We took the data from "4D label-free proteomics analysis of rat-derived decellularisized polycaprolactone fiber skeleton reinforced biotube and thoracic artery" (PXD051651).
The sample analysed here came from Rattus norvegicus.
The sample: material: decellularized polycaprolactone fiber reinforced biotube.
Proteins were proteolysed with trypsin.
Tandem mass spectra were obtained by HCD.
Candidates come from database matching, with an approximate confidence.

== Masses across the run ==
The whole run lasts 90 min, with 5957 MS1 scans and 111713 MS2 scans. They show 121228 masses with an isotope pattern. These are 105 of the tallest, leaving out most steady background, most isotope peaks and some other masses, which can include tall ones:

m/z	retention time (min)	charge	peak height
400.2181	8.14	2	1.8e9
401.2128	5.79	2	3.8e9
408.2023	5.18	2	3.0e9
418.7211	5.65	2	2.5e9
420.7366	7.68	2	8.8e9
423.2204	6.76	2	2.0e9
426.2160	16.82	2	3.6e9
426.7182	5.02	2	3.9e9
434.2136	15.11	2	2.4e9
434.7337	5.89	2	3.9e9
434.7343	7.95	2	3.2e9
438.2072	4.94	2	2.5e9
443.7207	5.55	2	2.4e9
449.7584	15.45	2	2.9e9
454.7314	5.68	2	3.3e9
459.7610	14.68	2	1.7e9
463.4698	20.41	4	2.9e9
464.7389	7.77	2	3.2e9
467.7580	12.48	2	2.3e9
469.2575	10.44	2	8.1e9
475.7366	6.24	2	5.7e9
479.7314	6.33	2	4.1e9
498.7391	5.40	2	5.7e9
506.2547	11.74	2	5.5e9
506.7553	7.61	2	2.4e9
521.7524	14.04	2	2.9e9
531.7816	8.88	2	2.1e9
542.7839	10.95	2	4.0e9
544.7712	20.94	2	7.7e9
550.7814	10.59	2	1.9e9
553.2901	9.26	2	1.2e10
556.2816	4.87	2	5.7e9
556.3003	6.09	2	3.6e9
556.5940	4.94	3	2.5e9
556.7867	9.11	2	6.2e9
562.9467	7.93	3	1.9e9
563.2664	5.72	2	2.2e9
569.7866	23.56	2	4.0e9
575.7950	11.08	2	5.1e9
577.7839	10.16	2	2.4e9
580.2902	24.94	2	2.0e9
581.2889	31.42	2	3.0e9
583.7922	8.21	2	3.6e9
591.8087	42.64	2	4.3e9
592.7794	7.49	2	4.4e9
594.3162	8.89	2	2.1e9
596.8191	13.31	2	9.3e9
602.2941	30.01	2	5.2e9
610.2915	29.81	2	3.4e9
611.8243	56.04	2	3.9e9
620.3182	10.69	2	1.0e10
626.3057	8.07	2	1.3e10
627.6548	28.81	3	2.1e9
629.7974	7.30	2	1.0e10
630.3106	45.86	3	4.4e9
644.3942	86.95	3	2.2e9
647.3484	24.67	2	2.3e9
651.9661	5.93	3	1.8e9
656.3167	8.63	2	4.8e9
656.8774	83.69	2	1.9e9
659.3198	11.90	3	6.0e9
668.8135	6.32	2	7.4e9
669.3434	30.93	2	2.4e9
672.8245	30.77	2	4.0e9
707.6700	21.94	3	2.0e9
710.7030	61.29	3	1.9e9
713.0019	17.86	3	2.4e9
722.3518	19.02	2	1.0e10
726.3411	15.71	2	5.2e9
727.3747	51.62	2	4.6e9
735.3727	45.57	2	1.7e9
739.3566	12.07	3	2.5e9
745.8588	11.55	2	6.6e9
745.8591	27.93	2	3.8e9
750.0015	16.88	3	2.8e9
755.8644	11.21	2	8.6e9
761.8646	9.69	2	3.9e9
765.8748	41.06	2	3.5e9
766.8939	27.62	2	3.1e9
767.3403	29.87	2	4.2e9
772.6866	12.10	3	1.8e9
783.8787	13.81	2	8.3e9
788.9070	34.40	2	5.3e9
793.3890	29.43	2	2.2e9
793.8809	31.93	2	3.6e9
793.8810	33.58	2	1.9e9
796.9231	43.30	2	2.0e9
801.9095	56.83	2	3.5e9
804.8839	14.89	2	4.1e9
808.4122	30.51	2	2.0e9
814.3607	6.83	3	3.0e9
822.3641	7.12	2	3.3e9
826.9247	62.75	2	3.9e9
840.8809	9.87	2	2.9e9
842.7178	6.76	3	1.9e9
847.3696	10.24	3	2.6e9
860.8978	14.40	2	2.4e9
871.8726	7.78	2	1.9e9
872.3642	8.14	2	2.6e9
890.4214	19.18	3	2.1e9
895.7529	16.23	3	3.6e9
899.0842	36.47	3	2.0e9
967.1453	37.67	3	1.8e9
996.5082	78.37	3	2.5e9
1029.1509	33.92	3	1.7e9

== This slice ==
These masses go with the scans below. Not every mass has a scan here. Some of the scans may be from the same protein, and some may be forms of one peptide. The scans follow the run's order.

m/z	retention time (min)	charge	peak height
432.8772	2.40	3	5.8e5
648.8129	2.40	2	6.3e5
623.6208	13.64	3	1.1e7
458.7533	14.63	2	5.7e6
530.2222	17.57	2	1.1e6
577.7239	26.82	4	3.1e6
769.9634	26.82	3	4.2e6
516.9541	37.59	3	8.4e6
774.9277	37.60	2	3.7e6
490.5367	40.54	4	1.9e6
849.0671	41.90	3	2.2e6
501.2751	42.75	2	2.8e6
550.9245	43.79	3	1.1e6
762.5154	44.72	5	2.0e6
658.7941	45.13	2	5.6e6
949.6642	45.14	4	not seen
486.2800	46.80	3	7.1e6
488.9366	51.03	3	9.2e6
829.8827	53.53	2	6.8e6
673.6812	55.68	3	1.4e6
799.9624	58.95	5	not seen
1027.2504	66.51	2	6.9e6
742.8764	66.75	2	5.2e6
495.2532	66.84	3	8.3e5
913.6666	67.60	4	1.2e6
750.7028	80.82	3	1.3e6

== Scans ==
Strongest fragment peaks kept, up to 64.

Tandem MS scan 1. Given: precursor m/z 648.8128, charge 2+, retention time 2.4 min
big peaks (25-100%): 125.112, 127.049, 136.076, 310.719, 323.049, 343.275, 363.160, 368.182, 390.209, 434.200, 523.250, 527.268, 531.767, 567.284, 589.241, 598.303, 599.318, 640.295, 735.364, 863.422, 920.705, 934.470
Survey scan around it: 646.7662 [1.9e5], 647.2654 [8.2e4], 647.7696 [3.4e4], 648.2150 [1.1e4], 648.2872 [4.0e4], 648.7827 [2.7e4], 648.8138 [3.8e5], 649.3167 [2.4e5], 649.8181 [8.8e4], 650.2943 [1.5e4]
Peaks accounted for:
390.209 y4
527.268 y5
598.303 y6
735.364 y7
368.182 y7²⁺
863.422 y8
934.470 y9
531.767 y10²⁺
567.284 y11²⁺
363.160 b3
434.200 b4
523.250 y10-NH3²⁺
640.295 precursor-NH3²⁺
136.076 imm(Y)
Proposed peptides: {"YAQAQHAHAGSR": "99%"}
Protein: Nidogen-2 (Nid2, B5DFC9)

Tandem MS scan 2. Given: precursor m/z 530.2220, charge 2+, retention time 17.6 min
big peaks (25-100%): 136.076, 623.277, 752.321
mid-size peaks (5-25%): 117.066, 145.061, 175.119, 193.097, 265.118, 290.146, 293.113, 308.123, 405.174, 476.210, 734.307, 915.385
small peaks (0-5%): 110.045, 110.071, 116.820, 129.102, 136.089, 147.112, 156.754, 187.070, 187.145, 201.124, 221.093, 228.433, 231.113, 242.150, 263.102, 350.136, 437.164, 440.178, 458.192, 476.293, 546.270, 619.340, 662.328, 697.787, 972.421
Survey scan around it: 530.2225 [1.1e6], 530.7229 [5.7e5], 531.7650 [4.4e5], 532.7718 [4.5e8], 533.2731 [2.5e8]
Peaks accounted for:
175.119 y1
290.146 y2
405.174 y3
476.210 y4
623.277 y5
752.321 y6
915.385 y7
458.192 y7²⁺
145.061 b2
308.123 b3
437.164 b4
734.307 y6-H2O
117.066 a2
187.070 internal AD
193.097 internal GY-CO
221.093 internal GY
265.118 internal YE-CO
293.113 internal YE
350.136 internal GYE
440.178 internal YEF
136.076 imm(Y)
Proposed peptides: {"SGYEFADDR": "99%"}
Protein: Nidogen-2 (Nid2, B5DFC9)

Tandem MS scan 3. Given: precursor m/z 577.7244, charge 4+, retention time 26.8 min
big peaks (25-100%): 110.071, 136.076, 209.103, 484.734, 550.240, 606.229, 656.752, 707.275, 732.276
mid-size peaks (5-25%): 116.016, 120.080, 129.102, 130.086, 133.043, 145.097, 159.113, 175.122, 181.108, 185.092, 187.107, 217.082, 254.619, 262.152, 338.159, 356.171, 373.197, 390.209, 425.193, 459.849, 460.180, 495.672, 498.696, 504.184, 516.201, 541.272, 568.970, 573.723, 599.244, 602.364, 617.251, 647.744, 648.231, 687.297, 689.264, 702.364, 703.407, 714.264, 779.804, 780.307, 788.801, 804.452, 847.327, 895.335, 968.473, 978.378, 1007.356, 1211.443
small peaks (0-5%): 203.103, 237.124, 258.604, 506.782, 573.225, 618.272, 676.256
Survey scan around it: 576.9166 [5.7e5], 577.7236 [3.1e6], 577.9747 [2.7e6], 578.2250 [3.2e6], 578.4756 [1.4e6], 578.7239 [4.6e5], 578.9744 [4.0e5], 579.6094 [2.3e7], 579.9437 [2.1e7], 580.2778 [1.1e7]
Peaks accounted for:
262.152 y2
390.209 y3
550.240 y4
687.297 y5
847.327 y6
1007.356 y7
504.184 y7²⁺
1211.443 y9
606.229 y9²⁺
656.752 y10²⁺
707.275 y11²⁺
788.801 y12²⁺
209.103 b2
356.171 b3
516.201 b4
258.604 b4²⁺
617.251 b5
732.276 b6
895.335 b7
498.696 b8²⁺
495.672 y7-NH3²⁺
647.744 y10-H2O²⁺
779.804 y12-H2O²⁺
338.159 b3-H2O
599.244 b5-H2O
714.264 b6-H2O
978.378 b8-H2O
181.108 a2
573.225 precursor-H2O⁴⁺
185.092 internal TT-H2O
203.103 internal TT
217.082 internal TD
110.071 imm(H)
120.080 imm(F)
133.043 imm(C(cam))
136.076 imm(Y)
780.307 y12-H2O²⁺ M+1
Proposed peptides: {"HAFC(cam)TDYTTGFC(cam)C(cam)HC(cam)QSR": "99%"}
Protein: Nidogen-2 (Nid2, B5DFC9)

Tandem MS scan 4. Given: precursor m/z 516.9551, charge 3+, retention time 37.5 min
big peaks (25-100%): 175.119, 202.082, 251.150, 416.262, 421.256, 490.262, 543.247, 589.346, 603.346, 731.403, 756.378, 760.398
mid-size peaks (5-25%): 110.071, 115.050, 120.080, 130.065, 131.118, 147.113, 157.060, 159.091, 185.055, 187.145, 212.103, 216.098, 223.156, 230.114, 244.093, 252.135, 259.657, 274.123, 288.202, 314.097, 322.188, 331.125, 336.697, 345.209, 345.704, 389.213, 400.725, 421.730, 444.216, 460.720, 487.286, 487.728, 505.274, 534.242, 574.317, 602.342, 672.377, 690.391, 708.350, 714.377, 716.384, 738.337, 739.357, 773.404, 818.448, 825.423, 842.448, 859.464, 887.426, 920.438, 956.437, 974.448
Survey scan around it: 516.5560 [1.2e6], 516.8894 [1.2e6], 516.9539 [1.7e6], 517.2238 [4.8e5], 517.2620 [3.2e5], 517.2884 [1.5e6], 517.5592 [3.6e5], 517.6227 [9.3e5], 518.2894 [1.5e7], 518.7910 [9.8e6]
Peaks accounted for:
175.119 y1
389.213 y3
490.262 y4
603.346 y5
731.403 y6
859.464 y7
251.150 b2
322.188 b3
421.256 b4
259.657 b5²⁺
589.346 b6
690.391 b7
345.704 b7²⁺
818.448 b8
714.377 y6-NH3
672.377 b7-H2O
336.697 b7-H2O²⁺
400.725 b8-H2O²⁺
223.156 a2
212.103 internal TQ-H2O
230.114 internal TQ
110.071 imm(H)
Proposed peptides: {"HLAVPATQQLTVDR": "99%"}
Protein: Nidogen-2 (Nid2, B5DFC9)

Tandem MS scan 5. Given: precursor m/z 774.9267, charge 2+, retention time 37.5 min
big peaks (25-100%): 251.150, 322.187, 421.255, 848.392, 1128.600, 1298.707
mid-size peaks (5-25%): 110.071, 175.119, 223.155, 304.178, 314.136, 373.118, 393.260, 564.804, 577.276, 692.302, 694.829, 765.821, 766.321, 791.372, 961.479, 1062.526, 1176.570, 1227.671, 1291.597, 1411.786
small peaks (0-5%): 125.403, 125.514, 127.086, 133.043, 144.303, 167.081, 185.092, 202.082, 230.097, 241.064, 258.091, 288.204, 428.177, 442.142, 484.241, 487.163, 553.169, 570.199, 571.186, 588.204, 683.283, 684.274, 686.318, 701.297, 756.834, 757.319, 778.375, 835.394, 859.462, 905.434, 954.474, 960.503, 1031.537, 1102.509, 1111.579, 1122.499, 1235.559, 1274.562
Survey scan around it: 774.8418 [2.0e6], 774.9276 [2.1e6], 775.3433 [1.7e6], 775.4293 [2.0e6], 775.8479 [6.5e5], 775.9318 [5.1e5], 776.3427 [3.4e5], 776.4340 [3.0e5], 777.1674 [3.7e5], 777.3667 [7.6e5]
Same neutral mass as scan 4, in a different charge state and at about the same time. The peaks in common include scan 4's b2, b3, b4, y1 and y7.
Peaks accounted for:
175.119 y1
859.462 y7
960.503 y8
1128.600 y10
564.804 y10²⁺
1227.671 y11
1298.707 y12
1411.786 y13
251.150 b2
322.187 b3
421.255 b4
1111.579 y10-NH3
304.178 b3-H2O
223.155 a2
393.260 a4
110.071 imm(H)
Proposed peptides: {"HLAVPATQQLTVDR": "99%"}
Protein: Nidogen-2 (Nid2, B5DFC9)
Probable second peptide in the scan: C(cam)PDNTLGVDC(cam)IER/2 at m/z 774.84, with b2 258.091, b3 373.118, b4 487.163, y4 577.276, b5 588.204, y5 692.302, b6 701.297, y6 791.372, y7 848.392, y8 961.479, y9 1062.526, y10 1176.570, y11 1291.597

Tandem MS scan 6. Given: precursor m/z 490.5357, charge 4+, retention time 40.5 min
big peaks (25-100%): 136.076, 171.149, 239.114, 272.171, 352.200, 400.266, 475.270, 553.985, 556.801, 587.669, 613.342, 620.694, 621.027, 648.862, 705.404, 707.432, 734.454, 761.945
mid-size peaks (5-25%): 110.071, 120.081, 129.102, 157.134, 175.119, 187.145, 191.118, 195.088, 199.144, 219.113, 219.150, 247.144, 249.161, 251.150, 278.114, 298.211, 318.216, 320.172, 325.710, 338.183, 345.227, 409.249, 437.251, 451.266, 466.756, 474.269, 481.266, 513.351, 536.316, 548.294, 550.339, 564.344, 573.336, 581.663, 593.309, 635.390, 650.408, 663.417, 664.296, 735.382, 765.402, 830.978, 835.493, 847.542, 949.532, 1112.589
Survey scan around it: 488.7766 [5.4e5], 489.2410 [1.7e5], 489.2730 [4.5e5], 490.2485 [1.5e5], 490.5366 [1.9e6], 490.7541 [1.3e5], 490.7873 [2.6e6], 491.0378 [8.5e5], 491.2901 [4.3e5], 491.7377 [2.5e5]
Peaks accounted for:
175.119 y1
272.171 y2
400.266 y3
513.351 y4
650.408 y5
325.710 y5²⁺
707.432 y6
835.493 y7
949.532 y8
475.270 y8²⁺
1112.589 y9
556.801 y9²⁺
613.342 y10²⁺
648.862 y11²⁺
705.404 y12²⁺
761.945 y13²⁺
553.985 y14³⁺
587.669 y15³⁺
620.694 y16³⁺
199.144 b2
437.251 b4
550.339 b5
663.417 b6
734.454 b7
847.542 b8
466.756 y8-NH3²⁺
548.294 y9-NH3²⁺
171.149 a2
195.088 internal GH
239.114 internal TH
251.150 internal HL
278.114 internal YN
298.211 internal LLA
320.172 internal VTH-H2O
338.183 internal VTH
352.200 internal THL
451.266 internal VTHL
110.071 imm(H)
136.076 imm(Y)
621.027 y16³⁺ M+1
Proposed peptides: {"VVTHLLALYNQGHIKPR": "99%"}
Protein: Synaptic vesicle membrane protein VAT-1 homolog (Vat1, Q3MIE4)

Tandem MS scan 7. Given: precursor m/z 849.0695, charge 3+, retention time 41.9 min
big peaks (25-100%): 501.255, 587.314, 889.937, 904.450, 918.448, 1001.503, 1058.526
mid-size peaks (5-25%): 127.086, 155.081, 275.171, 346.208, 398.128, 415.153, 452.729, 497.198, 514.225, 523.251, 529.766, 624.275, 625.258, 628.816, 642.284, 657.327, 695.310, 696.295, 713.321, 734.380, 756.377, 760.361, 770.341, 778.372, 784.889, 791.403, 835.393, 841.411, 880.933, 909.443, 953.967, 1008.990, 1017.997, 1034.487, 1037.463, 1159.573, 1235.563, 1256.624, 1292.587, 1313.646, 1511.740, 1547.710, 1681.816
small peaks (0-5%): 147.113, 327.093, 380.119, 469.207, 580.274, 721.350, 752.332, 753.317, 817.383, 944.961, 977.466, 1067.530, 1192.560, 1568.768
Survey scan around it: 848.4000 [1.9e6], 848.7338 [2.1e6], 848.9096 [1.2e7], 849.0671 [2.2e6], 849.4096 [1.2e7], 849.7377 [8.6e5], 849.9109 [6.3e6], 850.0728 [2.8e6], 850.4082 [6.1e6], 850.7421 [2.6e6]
Peaks accounted for: none
Proposed peptides: no reliable match

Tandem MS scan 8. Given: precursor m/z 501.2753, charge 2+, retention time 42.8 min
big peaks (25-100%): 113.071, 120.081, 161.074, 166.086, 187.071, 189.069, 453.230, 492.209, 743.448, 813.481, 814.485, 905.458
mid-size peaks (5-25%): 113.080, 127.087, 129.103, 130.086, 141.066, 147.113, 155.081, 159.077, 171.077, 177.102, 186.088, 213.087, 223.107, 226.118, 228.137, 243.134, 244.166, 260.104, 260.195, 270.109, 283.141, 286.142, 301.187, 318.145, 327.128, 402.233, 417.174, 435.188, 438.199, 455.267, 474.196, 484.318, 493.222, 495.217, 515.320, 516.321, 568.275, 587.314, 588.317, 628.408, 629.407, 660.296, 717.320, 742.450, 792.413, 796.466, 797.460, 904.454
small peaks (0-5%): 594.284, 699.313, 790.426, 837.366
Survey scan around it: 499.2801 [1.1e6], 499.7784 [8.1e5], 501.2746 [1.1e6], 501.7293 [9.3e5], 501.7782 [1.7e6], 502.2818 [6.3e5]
Peaks accounted for:
147.113 y1
244.166 y2
301.187 y3
402.233 y4
515.320 y5
628.408 y6
742.450 y7
813.481 y8
189.069 b2
260.104 b3
129.103 y1-H2O
130.086 y1-NH3
796.466 y8-NH3
161.074 a2
Proposed peptides: {"GMANLLTGPK": "99%"}
Protein: Synaptic vesicle membrane protein VAT-1 homolog (Vat1, Q3MIE4)

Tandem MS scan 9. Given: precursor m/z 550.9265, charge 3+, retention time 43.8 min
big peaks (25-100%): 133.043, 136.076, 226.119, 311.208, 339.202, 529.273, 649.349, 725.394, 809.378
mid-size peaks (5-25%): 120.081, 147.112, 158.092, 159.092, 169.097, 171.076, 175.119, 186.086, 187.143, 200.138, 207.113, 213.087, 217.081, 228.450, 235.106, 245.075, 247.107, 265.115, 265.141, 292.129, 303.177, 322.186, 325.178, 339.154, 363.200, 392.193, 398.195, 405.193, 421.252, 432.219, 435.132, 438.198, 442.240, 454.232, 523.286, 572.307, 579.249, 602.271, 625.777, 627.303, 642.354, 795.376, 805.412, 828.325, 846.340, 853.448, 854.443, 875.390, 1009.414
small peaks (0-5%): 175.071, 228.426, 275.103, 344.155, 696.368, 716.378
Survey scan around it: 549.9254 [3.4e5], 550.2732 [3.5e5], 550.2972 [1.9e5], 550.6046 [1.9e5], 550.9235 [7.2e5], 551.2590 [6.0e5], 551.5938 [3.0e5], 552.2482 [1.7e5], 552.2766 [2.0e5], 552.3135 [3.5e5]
Peaks accounted for:
175.119 y1
303.177 y2
432.219 y3
529.273 y4
265.141 y4²⁺
642.354 y5
805.412 y6
602.271 b6
846.340 b8
1009.414 b9
158.092 y1-NH3
828.325 b8-H2O
175.071 a2
136.076 imm(Y)
Proposed peptides: {"DSGQLTDEYLPEQR": "99%"}
Protein: Nidogen-2 (Nid2, B5DFC9)

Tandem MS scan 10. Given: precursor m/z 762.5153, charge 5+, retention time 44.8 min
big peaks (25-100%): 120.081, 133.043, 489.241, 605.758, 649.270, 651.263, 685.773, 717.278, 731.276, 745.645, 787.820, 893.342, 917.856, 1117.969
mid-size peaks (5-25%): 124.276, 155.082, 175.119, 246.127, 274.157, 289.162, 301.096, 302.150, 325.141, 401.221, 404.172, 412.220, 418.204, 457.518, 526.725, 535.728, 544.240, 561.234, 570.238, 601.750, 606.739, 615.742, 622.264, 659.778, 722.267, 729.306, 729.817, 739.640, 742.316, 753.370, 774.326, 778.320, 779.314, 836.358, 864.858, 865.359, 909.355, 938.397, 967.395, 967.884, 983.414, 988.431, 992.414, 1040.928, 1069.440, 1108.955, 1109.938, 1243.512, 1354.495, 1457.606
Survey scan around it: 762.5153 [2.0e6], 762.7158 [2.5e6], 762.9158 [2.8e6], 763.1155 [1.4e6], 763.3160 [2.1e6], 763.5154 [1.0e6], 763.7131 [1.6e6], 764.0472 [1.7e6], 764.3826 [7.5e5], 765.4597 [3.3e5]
Peaks accounted for:
175.119 y1
289.162 y2
418.204 y3
489.241 y4
649.270 y5
325.141 y5²⁺
778.320 y6
893.342 y7
992.414 y8
1354.495 y11
917.856 y16²⁺
967.395 y17²⁺
1040.928 y18²⁺
1069.440 y19²⁺
1117.969 y20²⁺
745.645 y20³⁺
836.358 b8
983.414 b9
535.728 b10²⁺
615.742 b11²⁺
651.263 b12²⁺
731.276 b13²⁺
787.820 b14²⁺
864.858 b16²⁺
938.397 b17²⁺
909.355 y16-NH3²⁺
1108.955 y20-H2O²⁺
526.725 b10-H2O²⁺
606.739 b11-H2O²⁺
722.267 b13-H2O²⁺
133.043 a1
246.127 a2
155.082 internal PG
302.150 internal PGF
401.221 internal PGFV
120.081 imm(F)
865.359 b16²⁺ M+1
Proposed peptides: {"C(cam)IHHGGSSFSC(cam)AC(cam)LPGFVGTGHQC(cam)SDVDEC(cam)AENR": "99%"}
Protein: Nidogen-2 (Nid2, B5DFC9)

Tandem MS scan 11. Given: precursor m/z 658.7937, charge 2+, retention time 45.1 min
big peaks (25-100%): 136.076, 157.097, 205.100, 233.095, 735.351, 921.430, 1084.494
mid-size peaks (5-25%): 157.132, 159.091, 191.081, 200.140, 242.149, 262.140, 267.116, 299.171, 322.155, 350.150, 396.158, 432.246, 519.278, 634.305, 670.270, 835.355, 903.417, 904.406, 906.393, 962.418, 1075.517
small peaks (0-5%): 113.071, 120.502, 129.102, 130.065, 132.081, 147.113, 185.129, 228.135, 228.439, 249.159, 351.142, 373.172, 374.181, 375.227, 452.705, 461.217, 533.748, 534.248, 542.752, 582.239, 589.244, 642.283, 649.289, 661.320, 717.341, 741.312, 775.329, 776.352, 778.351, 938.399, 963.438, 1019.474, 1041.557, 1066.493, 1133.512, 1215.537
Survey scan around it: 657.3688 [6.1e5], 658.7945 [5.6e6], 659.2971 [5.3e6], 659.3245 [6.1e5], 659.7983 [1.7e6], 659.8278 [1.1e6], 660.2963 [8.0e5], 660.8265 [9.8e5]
Peaks accounted for:
147.113 y1
262.140 y2
375.227 y3
432.246 y4
519.278 y5
634.305 y6
735.351 y7
921.430 y8
461.217 y8²⁺
1084.494 y9
542.752 y9²⁺
1215.537 y10
233.095 b2
396.158 b3
582.239 b4
129.102 y1-H2O
717.341 y7-H2O
903.417 y8-H2O
904.406 y8-NH3
452.705 y8-NH3²⁺
1066.493 y9-H2O
533.748 y9-H2O²⁺
205.100 a2
322.155 internal YW-CO
350.150 internal YW
373.172 internal DSGL
136.076 imm(Y)
159.091 imm(W)
534.248 y9-H2O²⁺ M+1
Proposed peptides: {"TMYWTDSGLDK": "99%"}
Protein: Nidogen-2 (Nid2, B5DFC9)

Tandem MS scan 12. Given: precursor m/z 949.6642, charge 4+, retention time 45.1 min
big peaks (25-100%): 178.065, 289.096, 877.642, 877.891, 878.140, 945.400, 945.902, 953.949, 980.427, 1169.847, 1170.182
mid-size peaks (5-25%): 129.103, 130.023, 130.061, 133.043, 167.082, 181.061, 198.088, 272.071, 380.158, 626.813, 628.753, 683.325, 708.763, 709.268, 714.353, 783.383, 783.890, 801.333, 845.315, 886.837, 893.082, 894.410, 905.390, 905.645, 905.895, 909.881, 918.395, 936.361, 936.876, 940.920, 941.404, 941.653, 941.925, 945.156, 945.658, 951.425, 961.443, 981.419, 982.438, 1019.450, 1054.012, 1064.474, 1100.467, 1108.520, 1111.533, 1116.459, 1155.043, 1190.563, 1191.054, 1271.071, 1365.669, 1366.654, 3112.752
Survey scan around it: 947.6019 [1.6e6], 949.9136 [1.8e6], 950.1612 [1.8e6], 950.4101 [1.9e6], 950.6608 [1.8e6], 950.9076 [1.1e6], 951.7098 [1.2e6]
Peaks accounted for:
980.427 y7
1108.520 y8
1365.669 y11
683.325 y11²⁺
783.383 y13²⁺
953.949 y16²⁺
1054.012 y18²⁺
1111.533 y19²⁺
1155.043 y20²⁺
1190.563 y21²⁺
893.082 y23³⁺
1169.847 y31³⁺
877.642 y31⁴⁺
289.096 b2
628.753 b11²⁺
708.763 b12²⁺
845.315 b15²⁺
272.071 b2-NH3
886.837 b16-H2O²⁺
936.361 b17-H2O²⁺
133.043 a1
945.156 precursor-H2O⁴⁺
945.400 precursor-NH3⁴⁺
709.268 b12²⁺ M+1
783.890 y13²⁺ M+1
877.891 y31⁴⁺ M+1
878.140 y31⁴⁺ M+2
945.658 precursor-NH3⁴⁺ M+1
945.902 precursor-NH3⁴⁺ M+2
1170.182 y31³⁺ M+1
1191.054 y21²⁺ M+1
Proposed peptides: {"C(cam)QPGYHGDGFHC(cam)ASDTVPEDSISGLKPC(cam)EYQQR": "90%"}
Protein: Nidogen-2 (Nid2, B5DFC9)

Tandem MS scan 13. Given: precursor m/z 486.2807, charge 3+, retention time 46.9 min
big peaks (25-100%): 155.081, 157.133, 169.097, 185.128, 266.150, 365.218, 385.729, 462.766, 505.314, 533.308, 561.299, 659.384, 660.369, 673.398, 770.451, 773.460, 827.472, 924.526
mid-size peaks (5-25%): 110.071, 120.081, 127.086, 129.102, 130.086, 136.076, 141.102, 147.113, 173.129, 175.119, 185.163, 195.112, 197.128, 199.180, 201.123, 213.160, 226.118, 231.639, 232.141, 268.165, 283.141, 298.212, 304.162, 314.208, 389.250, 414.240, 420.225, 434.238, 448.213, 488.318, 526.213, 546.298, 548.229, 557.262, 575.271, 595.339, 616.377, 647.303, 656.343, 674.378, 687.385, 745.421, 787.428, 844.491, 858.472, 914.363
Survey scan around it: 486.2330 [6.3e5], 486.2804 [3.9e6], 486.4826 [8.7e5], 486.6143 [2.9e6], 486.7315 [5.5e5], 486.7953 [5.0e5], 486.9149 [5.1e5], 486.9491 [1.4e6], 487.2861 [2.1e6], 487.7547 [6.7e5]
Peaks accounted for:
175.119 y1
389.250 y3
488.318 y4
616.377 y5
673.398 y6
770.451 y7
385.729 y7²⁺
827.472 y8
414.240 y8²⁺
924.526 y9
462.766 y9²⁺
595.339 y12²⁺
169.097 b2
268.165 b3
365.218 b4
533.308 b6
687.385 b8
141.102 a2
505.314 a6
659.384 a8
127.086 internal PG-CO
155.081 internal PG
173.129 internal VT-CO
195.112 internal PP
197.128 internal VP
201.123 internal VT
226.118 internal APG
266.150 internal PPA
283.141 internal PGQ
314.208 internal VTL
420.225 internal PPAPG
Proposed peptides: {"PAVPPAPGPGQVTLR": "99%"}
Protein: Synaptic vesicle membrane protein VAT-1 homolog (Vat1, Q3MIE4)

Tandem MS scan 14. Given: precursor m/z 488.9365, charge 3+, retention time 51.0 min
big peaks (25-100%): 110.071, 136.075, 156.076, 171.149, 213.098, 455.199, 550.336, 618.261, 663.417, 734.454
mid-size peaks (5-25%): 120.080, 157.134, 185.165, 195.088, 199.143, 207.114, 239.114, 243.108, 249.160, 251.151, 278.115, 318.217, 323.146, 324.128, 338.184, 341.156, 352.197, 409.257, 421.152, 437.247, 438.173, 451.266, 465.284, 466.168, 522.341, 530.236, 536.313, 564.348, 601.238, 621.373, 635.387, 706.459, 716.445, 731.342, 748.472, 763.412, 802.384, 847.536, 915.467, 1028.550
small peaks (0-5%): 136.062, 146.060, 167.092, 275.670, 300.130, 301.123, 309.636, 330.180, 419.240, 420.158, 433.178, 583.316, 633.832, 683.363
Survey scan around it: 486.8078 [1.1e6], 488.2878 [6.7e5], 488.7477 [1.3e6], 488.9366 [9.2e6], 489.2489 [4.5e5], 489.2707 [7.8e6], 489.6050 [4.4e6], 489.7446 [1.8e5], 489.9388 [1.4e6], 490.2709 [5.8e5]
Relative to scan 6, the neutral mass is about 494.33 Da lighter. The peaks in common include scan 6's b2, b4, b5, b6, b7 and b8. Shifted by that mass, divided by the ion's charge: scan 6's y5 to 156.076 (y1 here), y8 to 455.199 (y4 here), y9 to 618.261 (y5 here), y9²⁺ to 309.636 (y5²⁺ here).
Peaks accounted for:
156.076 y1
213.098 y2
341.156 y3
455.199 y4
618.261 y5
309.636 y5²⁺
731.342 y6
802.384 y7
915.467 y8
1028.550 y9
633.832 y11²⁺
683.363 y12²⁺
199.143 b2
437.247 b4
550.336 b5
275.670 b5²⁺
663.417 b6
734.454 b7
847.536 b8
195.088 y2-H2O
323.146 y3-H2O
324.128 y3-NH3
438.173 y4-NH3
601.238 y5-NH3
301.123 y5-NH3²⁺
419.240 b4-H2O
716.445 b7-H2O
171.149 a2
409.257 a4
522.341 a5
706.459 a7
239.114 internal TH
243.108 internal NQ
251.151 internal HL
278.115 internal YN
300.130 internal NQG
338.184 internal VTH
352.197 internal THL
451.266 internal VTHL
465.284 internal THLL
110.071 imm(H)
136.075 imm(Y)
Proposed peptides: {"VVTHLLALYNQGH": "99%"}
Protein: Synaptic vesicle membrane protein VAT-1 homolog (Vat1, Q3MIE4)

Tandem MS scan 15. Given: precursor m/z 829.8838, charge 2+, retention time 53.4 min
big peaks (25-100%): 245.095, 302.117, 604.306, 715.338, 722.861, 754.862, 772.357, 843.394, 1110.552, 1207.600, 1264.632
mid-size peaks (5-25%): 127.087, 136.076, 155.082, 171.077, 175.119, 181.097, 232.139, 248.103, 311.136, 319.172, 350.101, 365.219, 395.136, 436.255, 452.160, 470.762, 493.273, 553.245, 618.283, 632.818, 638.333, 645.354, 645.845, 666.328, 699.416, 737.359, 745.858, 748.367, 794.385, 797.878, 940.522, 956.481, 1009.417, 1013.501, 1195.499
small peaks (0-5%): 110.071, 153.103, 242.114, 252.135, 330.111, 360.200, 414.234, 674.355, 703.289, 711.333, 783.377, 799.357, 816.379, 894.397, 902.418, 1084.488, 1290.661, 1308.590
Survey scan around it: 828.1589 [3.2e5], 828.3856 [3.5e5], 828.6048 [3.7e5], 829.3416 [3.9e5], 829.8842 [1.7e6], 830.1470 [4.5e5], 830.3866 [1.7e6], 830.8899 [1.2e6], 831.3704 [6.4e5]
Peaks accounted for: none
Proposed peptides: not identified

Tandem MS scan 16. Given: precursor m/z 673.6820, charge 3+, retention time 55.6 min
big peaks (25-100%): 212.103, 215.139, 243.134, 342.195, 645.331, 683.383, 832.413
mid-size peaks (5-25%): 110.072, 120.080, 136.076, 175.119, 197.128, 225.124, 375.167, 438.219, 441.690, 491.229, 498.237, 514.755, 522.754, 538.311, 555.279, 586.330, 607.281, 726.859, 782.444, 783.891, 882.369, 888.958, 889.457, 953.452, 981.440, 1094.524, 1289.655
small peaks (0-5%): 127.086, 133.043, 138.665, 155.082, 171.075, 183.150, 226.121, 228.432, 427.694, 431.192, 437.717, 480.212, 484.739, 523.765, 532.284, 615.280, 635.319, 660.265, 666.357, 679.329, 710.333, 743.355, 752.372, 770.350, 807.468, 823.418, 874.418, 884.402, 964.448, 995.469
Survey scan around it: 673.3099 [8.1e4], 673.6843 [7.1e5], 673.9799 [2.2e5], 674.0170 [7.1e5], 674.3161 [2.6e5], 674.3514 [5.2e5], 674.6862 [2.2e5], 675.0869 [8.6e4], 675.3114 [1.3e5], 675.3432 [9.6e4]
Peaks accounted for:
175.119 y1
586.330 y6
683.383 y7
342.195 y7²⁺
782.444 y8
532.284 y11²⁺
1289.655 y13
645.331 y13²⁺
726.859 y14²⁺
783.891 y15²⁺
832.413 y16²⁺
555.279 y16³⁺
888.958 y17²⁺
243.134 b2
666.357 y7-NH3
523.765 y11-NH3²⁺
823.418 y16-H2O²⁺
225.124 b2-H2O
215.139 a2
197.128 internal VP
212.103 internal PN
375.167 internal PNY
607.281 internal PESGHV
110.072 imm(H)
136.076 imm(Y)
889.457 y17²⁺ M+1
Proposed peptides: {"EILPNYPESGHVPPLSGGR": "99%"}
Protein: Nidogen-2 (Nid2, B5DFC9)

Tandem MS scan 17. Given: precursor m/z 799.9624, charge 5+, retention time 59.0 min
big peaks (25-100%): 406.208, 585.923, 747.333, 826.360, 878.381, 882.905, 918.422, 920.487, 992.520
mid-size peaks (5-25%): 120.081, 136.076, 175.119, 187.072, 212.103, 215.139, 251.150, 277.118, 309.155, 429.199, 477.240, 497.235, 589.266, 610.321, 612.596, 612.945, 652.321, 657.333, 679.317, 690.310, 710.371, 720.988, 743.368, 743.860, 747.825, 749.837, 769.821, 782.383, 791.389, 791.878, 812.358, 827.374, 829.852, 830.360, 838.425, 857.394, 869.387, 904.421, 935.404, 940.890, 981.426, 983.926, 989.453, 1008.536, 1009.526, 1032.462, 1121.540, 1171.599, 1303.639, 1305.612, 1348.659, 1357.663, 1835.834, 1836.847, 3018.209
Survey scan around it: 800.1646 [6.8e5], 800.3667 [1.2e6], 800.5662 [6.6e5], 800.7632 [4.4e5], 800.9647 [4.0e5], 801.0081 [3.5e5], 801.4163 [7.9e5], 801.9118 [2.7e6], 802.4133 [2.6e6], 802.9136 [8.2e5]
Peaks accounted for:
175.119 y1
657.333 y6
989.453 y9
749.837 y14²⁺
829.852 y15²⁺
878.381 y16²⁺
585.923 y16³⁺
935.404 y17²⁺
983.926 y18²⁺
1032.462 y19²⁺
720.988 y20³⁺
769.821 b13²⁺
826.360 b14²⁺
882.905 b15²⁺
1835.834 b16
918.422 b16²⁺
869.387 y16-H2O²⁺
187.072 internal AD
212.103 internal PN
277.118 internal EF
309.155 internal PPN
406.208 internal PPPN
120.081 imm(F)
136.076 imm(Y)
830.360 y15²⁺ M+1
1836.847 b16 M+1
Proposed peptides: {"SGYEFADDRHTC(cam)VLIAPPPNPC(cam)LDGSHTC(cam)APEGQAR": "90%"}
Protein: Nidogen-2 (Nid2, B5DFC9)

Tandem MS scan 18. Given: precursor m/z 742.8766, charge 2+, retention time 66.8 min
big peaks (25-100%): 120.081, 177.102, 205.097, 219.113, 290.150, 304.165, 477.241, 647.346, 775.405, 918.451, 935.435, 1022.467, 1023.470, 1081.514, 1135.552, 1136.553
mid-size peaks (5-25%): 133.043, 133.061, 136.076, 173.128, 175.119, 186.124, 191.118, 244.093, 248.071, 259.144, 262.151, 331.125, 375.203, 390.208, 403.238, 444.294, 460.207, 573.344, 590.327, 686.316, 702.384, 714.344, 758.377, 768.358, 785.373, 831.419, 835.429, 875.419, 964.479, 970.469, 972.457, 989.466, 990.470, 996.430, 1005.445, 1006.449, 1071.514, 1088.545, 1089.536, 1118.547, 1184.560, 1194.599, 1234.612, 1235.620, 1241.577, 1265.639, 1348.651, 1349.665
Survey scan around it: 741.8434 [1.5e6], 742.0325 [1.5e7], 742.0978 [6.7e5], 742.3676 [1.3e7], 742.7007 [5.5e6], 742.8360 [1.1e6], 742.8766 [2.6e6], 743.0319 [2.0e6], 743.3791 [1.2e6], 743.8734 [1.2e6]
Peaks accounted for:
175.119 y1
444.294 y4
702.384 y6
831.419 y7
918.451 y8
1081.514 y9
1194.599 y10
1265.639 y11
219.113 b2
290.150 b3
403.238 b4
191.118 a2
120.081 imm(F)
136.076 imm(Y)
Proposed peptides: {"AFALYSEEEGVLR selected as M+1": "99%"}
Protein: Nidogen-2 (Nid2, B5DFC9)

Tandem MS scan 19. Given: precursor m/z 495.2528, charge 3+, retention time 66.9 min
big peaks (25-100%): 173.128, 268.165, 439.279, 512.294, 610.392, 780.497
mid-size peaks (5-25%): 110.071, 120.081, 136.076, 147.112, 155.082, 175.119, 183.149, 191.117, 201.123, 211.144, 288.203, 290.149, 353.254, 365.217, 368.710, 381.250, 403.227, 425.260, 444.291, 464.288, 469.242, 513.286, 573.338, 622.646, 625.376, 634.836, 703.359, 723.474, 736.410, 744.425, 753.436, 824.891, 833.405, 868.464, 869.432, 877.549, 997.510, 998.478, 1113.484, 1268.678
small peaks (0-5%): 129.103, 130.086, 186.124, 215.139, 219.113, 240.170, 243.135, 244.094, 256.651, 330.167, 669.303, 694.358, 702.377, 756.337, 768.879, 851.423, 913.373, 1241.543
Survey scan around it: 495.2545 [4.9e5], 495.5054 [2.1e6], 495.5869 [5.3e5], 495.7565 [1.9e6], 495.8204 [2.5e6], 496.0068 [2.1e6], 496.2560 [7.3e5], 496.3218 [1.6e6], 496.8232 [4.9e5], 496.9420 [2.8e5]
Peaks accounted for:
175.119 y1
288.203 y2
444.291 y4
573.338 y5
702.377 y6
219.113 b2
290.149 b3
191.117 a2
120.081 imm(F)
136.076 imm(Y)
Proposed peptides: {"AFALYSEEEGVLR": "90%"}
Protein: Nidogen-2 (Nid2, B5DFC9)
Probable second peptide in the scan: LPGLPGPLVK/2 at m/z 495.82, with y1 147.112, b2 211.144, b3 268.165, b4 381.250, y6 610.392, y7 723.474, y8 780.497, y9 877.549

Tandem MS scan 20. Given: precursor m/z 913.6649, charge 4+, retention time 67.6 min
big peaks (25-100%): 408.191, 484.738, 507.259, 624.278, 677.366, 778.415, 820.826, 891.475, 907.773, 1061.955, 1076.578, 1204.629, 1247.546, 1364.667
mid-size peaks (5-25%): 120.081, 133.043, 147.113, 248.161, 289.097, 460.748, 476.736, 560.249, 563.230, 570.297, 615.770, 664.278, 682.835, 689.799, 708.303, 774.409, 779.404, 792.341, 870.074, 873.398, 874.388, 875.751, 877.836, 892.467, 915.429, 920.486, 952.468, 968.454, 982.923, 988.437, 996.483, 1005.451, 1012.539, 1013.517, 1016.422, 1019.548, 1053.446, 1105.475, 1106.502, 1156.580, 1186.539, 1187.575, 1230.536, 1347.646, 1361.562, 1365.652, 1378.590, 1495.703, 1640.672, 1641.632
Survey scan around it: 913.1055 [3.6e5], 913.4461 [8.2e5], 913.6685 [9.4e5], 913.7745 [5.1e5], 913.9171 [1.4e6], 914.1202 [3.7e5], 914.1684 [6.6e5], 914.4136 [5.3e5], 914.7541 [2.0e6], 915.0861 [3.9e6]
Peaks accounted for:
1105.475 y10
1640.672 y14
820.826 y14²⁺
877.836 y15²⁺
1061.955 y19²⁺
708.303 y19³⁺
774.409 b7
1156.580 b11
1053.446 y19-NH3²⁺
120.081 imm(F)
133.043 imm(C(cam))
Proposed peptides: {"FAVTNQIGPVEVDSAPTAVNPC(cam)YDGSHTC(cam)DTTAR selected as M+1": "45%", "FAVTN(deam)QIGPVEVDSAPTAVNPC(cam)YDGSHTC(cam)DTTAR": "10%", "something else": "45%"}
Either deamidation, or the instrument picked a heavier isotope.
Protein: Nidogen-2 (Nid2, B5DFC9), if the peptide is right

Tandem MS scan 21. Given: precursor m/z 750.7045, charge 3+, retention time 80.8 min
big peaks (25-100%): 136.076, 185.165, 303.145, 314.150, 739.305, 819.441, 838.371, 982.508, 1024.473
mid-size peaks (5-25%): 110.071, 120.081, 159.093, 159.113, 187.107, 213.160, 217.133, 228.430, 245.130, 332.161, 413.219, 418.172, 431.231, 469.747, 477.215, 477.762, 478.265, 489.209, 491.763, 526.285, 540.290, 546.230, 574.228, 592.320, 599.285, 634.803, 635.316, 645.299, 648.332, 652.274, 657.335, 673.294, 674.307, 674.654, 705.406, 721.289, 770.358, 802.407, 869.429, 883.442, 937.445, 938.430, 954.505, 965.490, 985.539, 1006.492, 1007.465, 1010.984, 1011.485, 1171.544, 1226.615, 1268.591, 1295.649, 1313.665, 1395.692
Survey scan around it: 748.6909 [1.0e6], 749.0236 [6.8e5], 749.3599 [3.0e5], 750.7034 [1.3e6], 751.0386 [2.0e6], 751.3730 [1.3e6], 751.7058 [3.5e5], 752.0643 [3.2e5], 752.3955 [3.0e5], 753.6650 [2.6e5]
Peaks accounted for:
303.145 y2
418.172 y3
489.209 y4
652.274 y5
739.305 y6
838.371 y7
937.445 y8
1024.473 y9
1171.544 y10
1268.591 y11
634.803 y11²⁺
213.160 b2
592.320 b5
705.406 b6
819.441 b7
982.508 b8
491.763 b8²⁺
540.290 b9²⁺
1313.665 b11
657.335 b11²⁺
721.289 y6-H2O
965.490 b8-NH3
1295.649 b11-H2O
648.332 b11-H2O²⁺
1395.692 b12-NH3
185.165 a2
159.113 internal SV-CO
187.107 internal SV
217.133 internal PF-CO
245.130 internal PF
314.150 internal PFS-H2O
332.161 internal PFS
431.231 internal PFSV
110.071 imm(H)
120.081 imm(F)
136.076 imm(Y)
Proposed peptides: {"VIQNHLNYPFSVVSYADHF": "99%"}
Protein: Nidogen-2 (Nid2, B5DFC9)

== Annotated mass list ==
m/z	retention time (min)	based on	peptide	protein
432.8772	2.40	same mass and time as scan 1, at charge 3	YAQAQHAHAGSR	Nid2
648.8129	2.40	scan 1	YAQAQHAHAGSR	Nid2
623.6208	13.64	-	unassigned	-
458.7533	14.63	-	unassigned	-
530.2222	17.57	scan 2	SGYEFADDR	Nid2
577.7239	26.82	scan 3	HAFC(cam)TDYTTGFC(cam)C(cam)HC(cam)QSR	Nid2
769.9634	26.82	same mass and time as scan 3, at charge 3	HAFC(cam)TDYTTGFC(cam)C(cam)HC(cam)QSR	Nid2
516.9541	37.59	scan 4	HLAVPATQQLTVDR	Nid2
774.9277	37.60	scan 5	HLAVPATQQLTVDR	Nid2
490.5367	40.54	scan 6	VVTHLLALYNQGHIKPR	Vat1
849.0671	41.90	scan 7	unassigned	-
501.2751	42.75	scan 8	GMANLLTGPK	Vat1
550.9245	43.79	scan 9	DSGQLTDEYLPEQR	Nid2
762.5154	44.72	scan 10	C(cam)IHHGGSSFSC(cam)AC(cam)LPGFVGTGHQC(cam)SDVDEC(cam)AENR	Nid2
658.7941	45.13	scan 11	TMYWTDSGLDK	Nid2
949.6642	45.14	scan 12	C(cam)QPGYHGDGFHC(cam)ASDTVPEDSISGLKPC(cam)EYQQR	Nid2
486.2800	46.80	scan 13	PAVPPAPGPGQVTLR	Vat1
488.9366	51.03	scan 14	VVTHLLALYNQGH	Vat1
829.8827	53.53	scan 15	unassigned	-
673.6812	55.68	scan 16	EILPNYPESGHVPPLSGGR	Nid2
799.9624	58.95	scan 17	SGYEFADDRHTC(cam)VLIAPPPNPC(cam)LDGSHTC(cam)APEGQAR	Nid2
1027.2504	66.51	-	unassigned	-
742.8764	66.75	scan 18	AFALYSEEEGVLR selected as M+1	Nid2
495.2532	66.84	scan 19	AFALYSEEEGVLR	Nid2
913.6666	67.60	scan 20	FAVTNQIGPVEVDSAPTAVNPC(cam)YDGSHTC(cam)DTTAR selected as M+1 (only a guess)	Nid2, if the peptide is right
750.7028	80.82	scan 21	VIQNHLNYPFSVVSYADHF	Nid2

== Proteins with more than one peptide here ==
- Scans 1, 2, 3, 4, 5, 9, 10, 11, 12, 16, 17, 18, 19 and 21: 12 peptides of Nidogen-2 (Nid2, B5DFC9). These scans cover residues 460-478, 514-531, 731-757, 847-916, 934-978, 1220-1230, 1331-1349 and 1365-1378 of its 1396 residues. Scan 20 may belong here too.
- Scans 6, 8, 13 and 14: 4 peptides of Synaptic vesicle membrane protein VAT-1 homolog (Vat1, Q3MIE4). These scans cover residues 79-93, 297-306 and 352-368 of its 404 residues.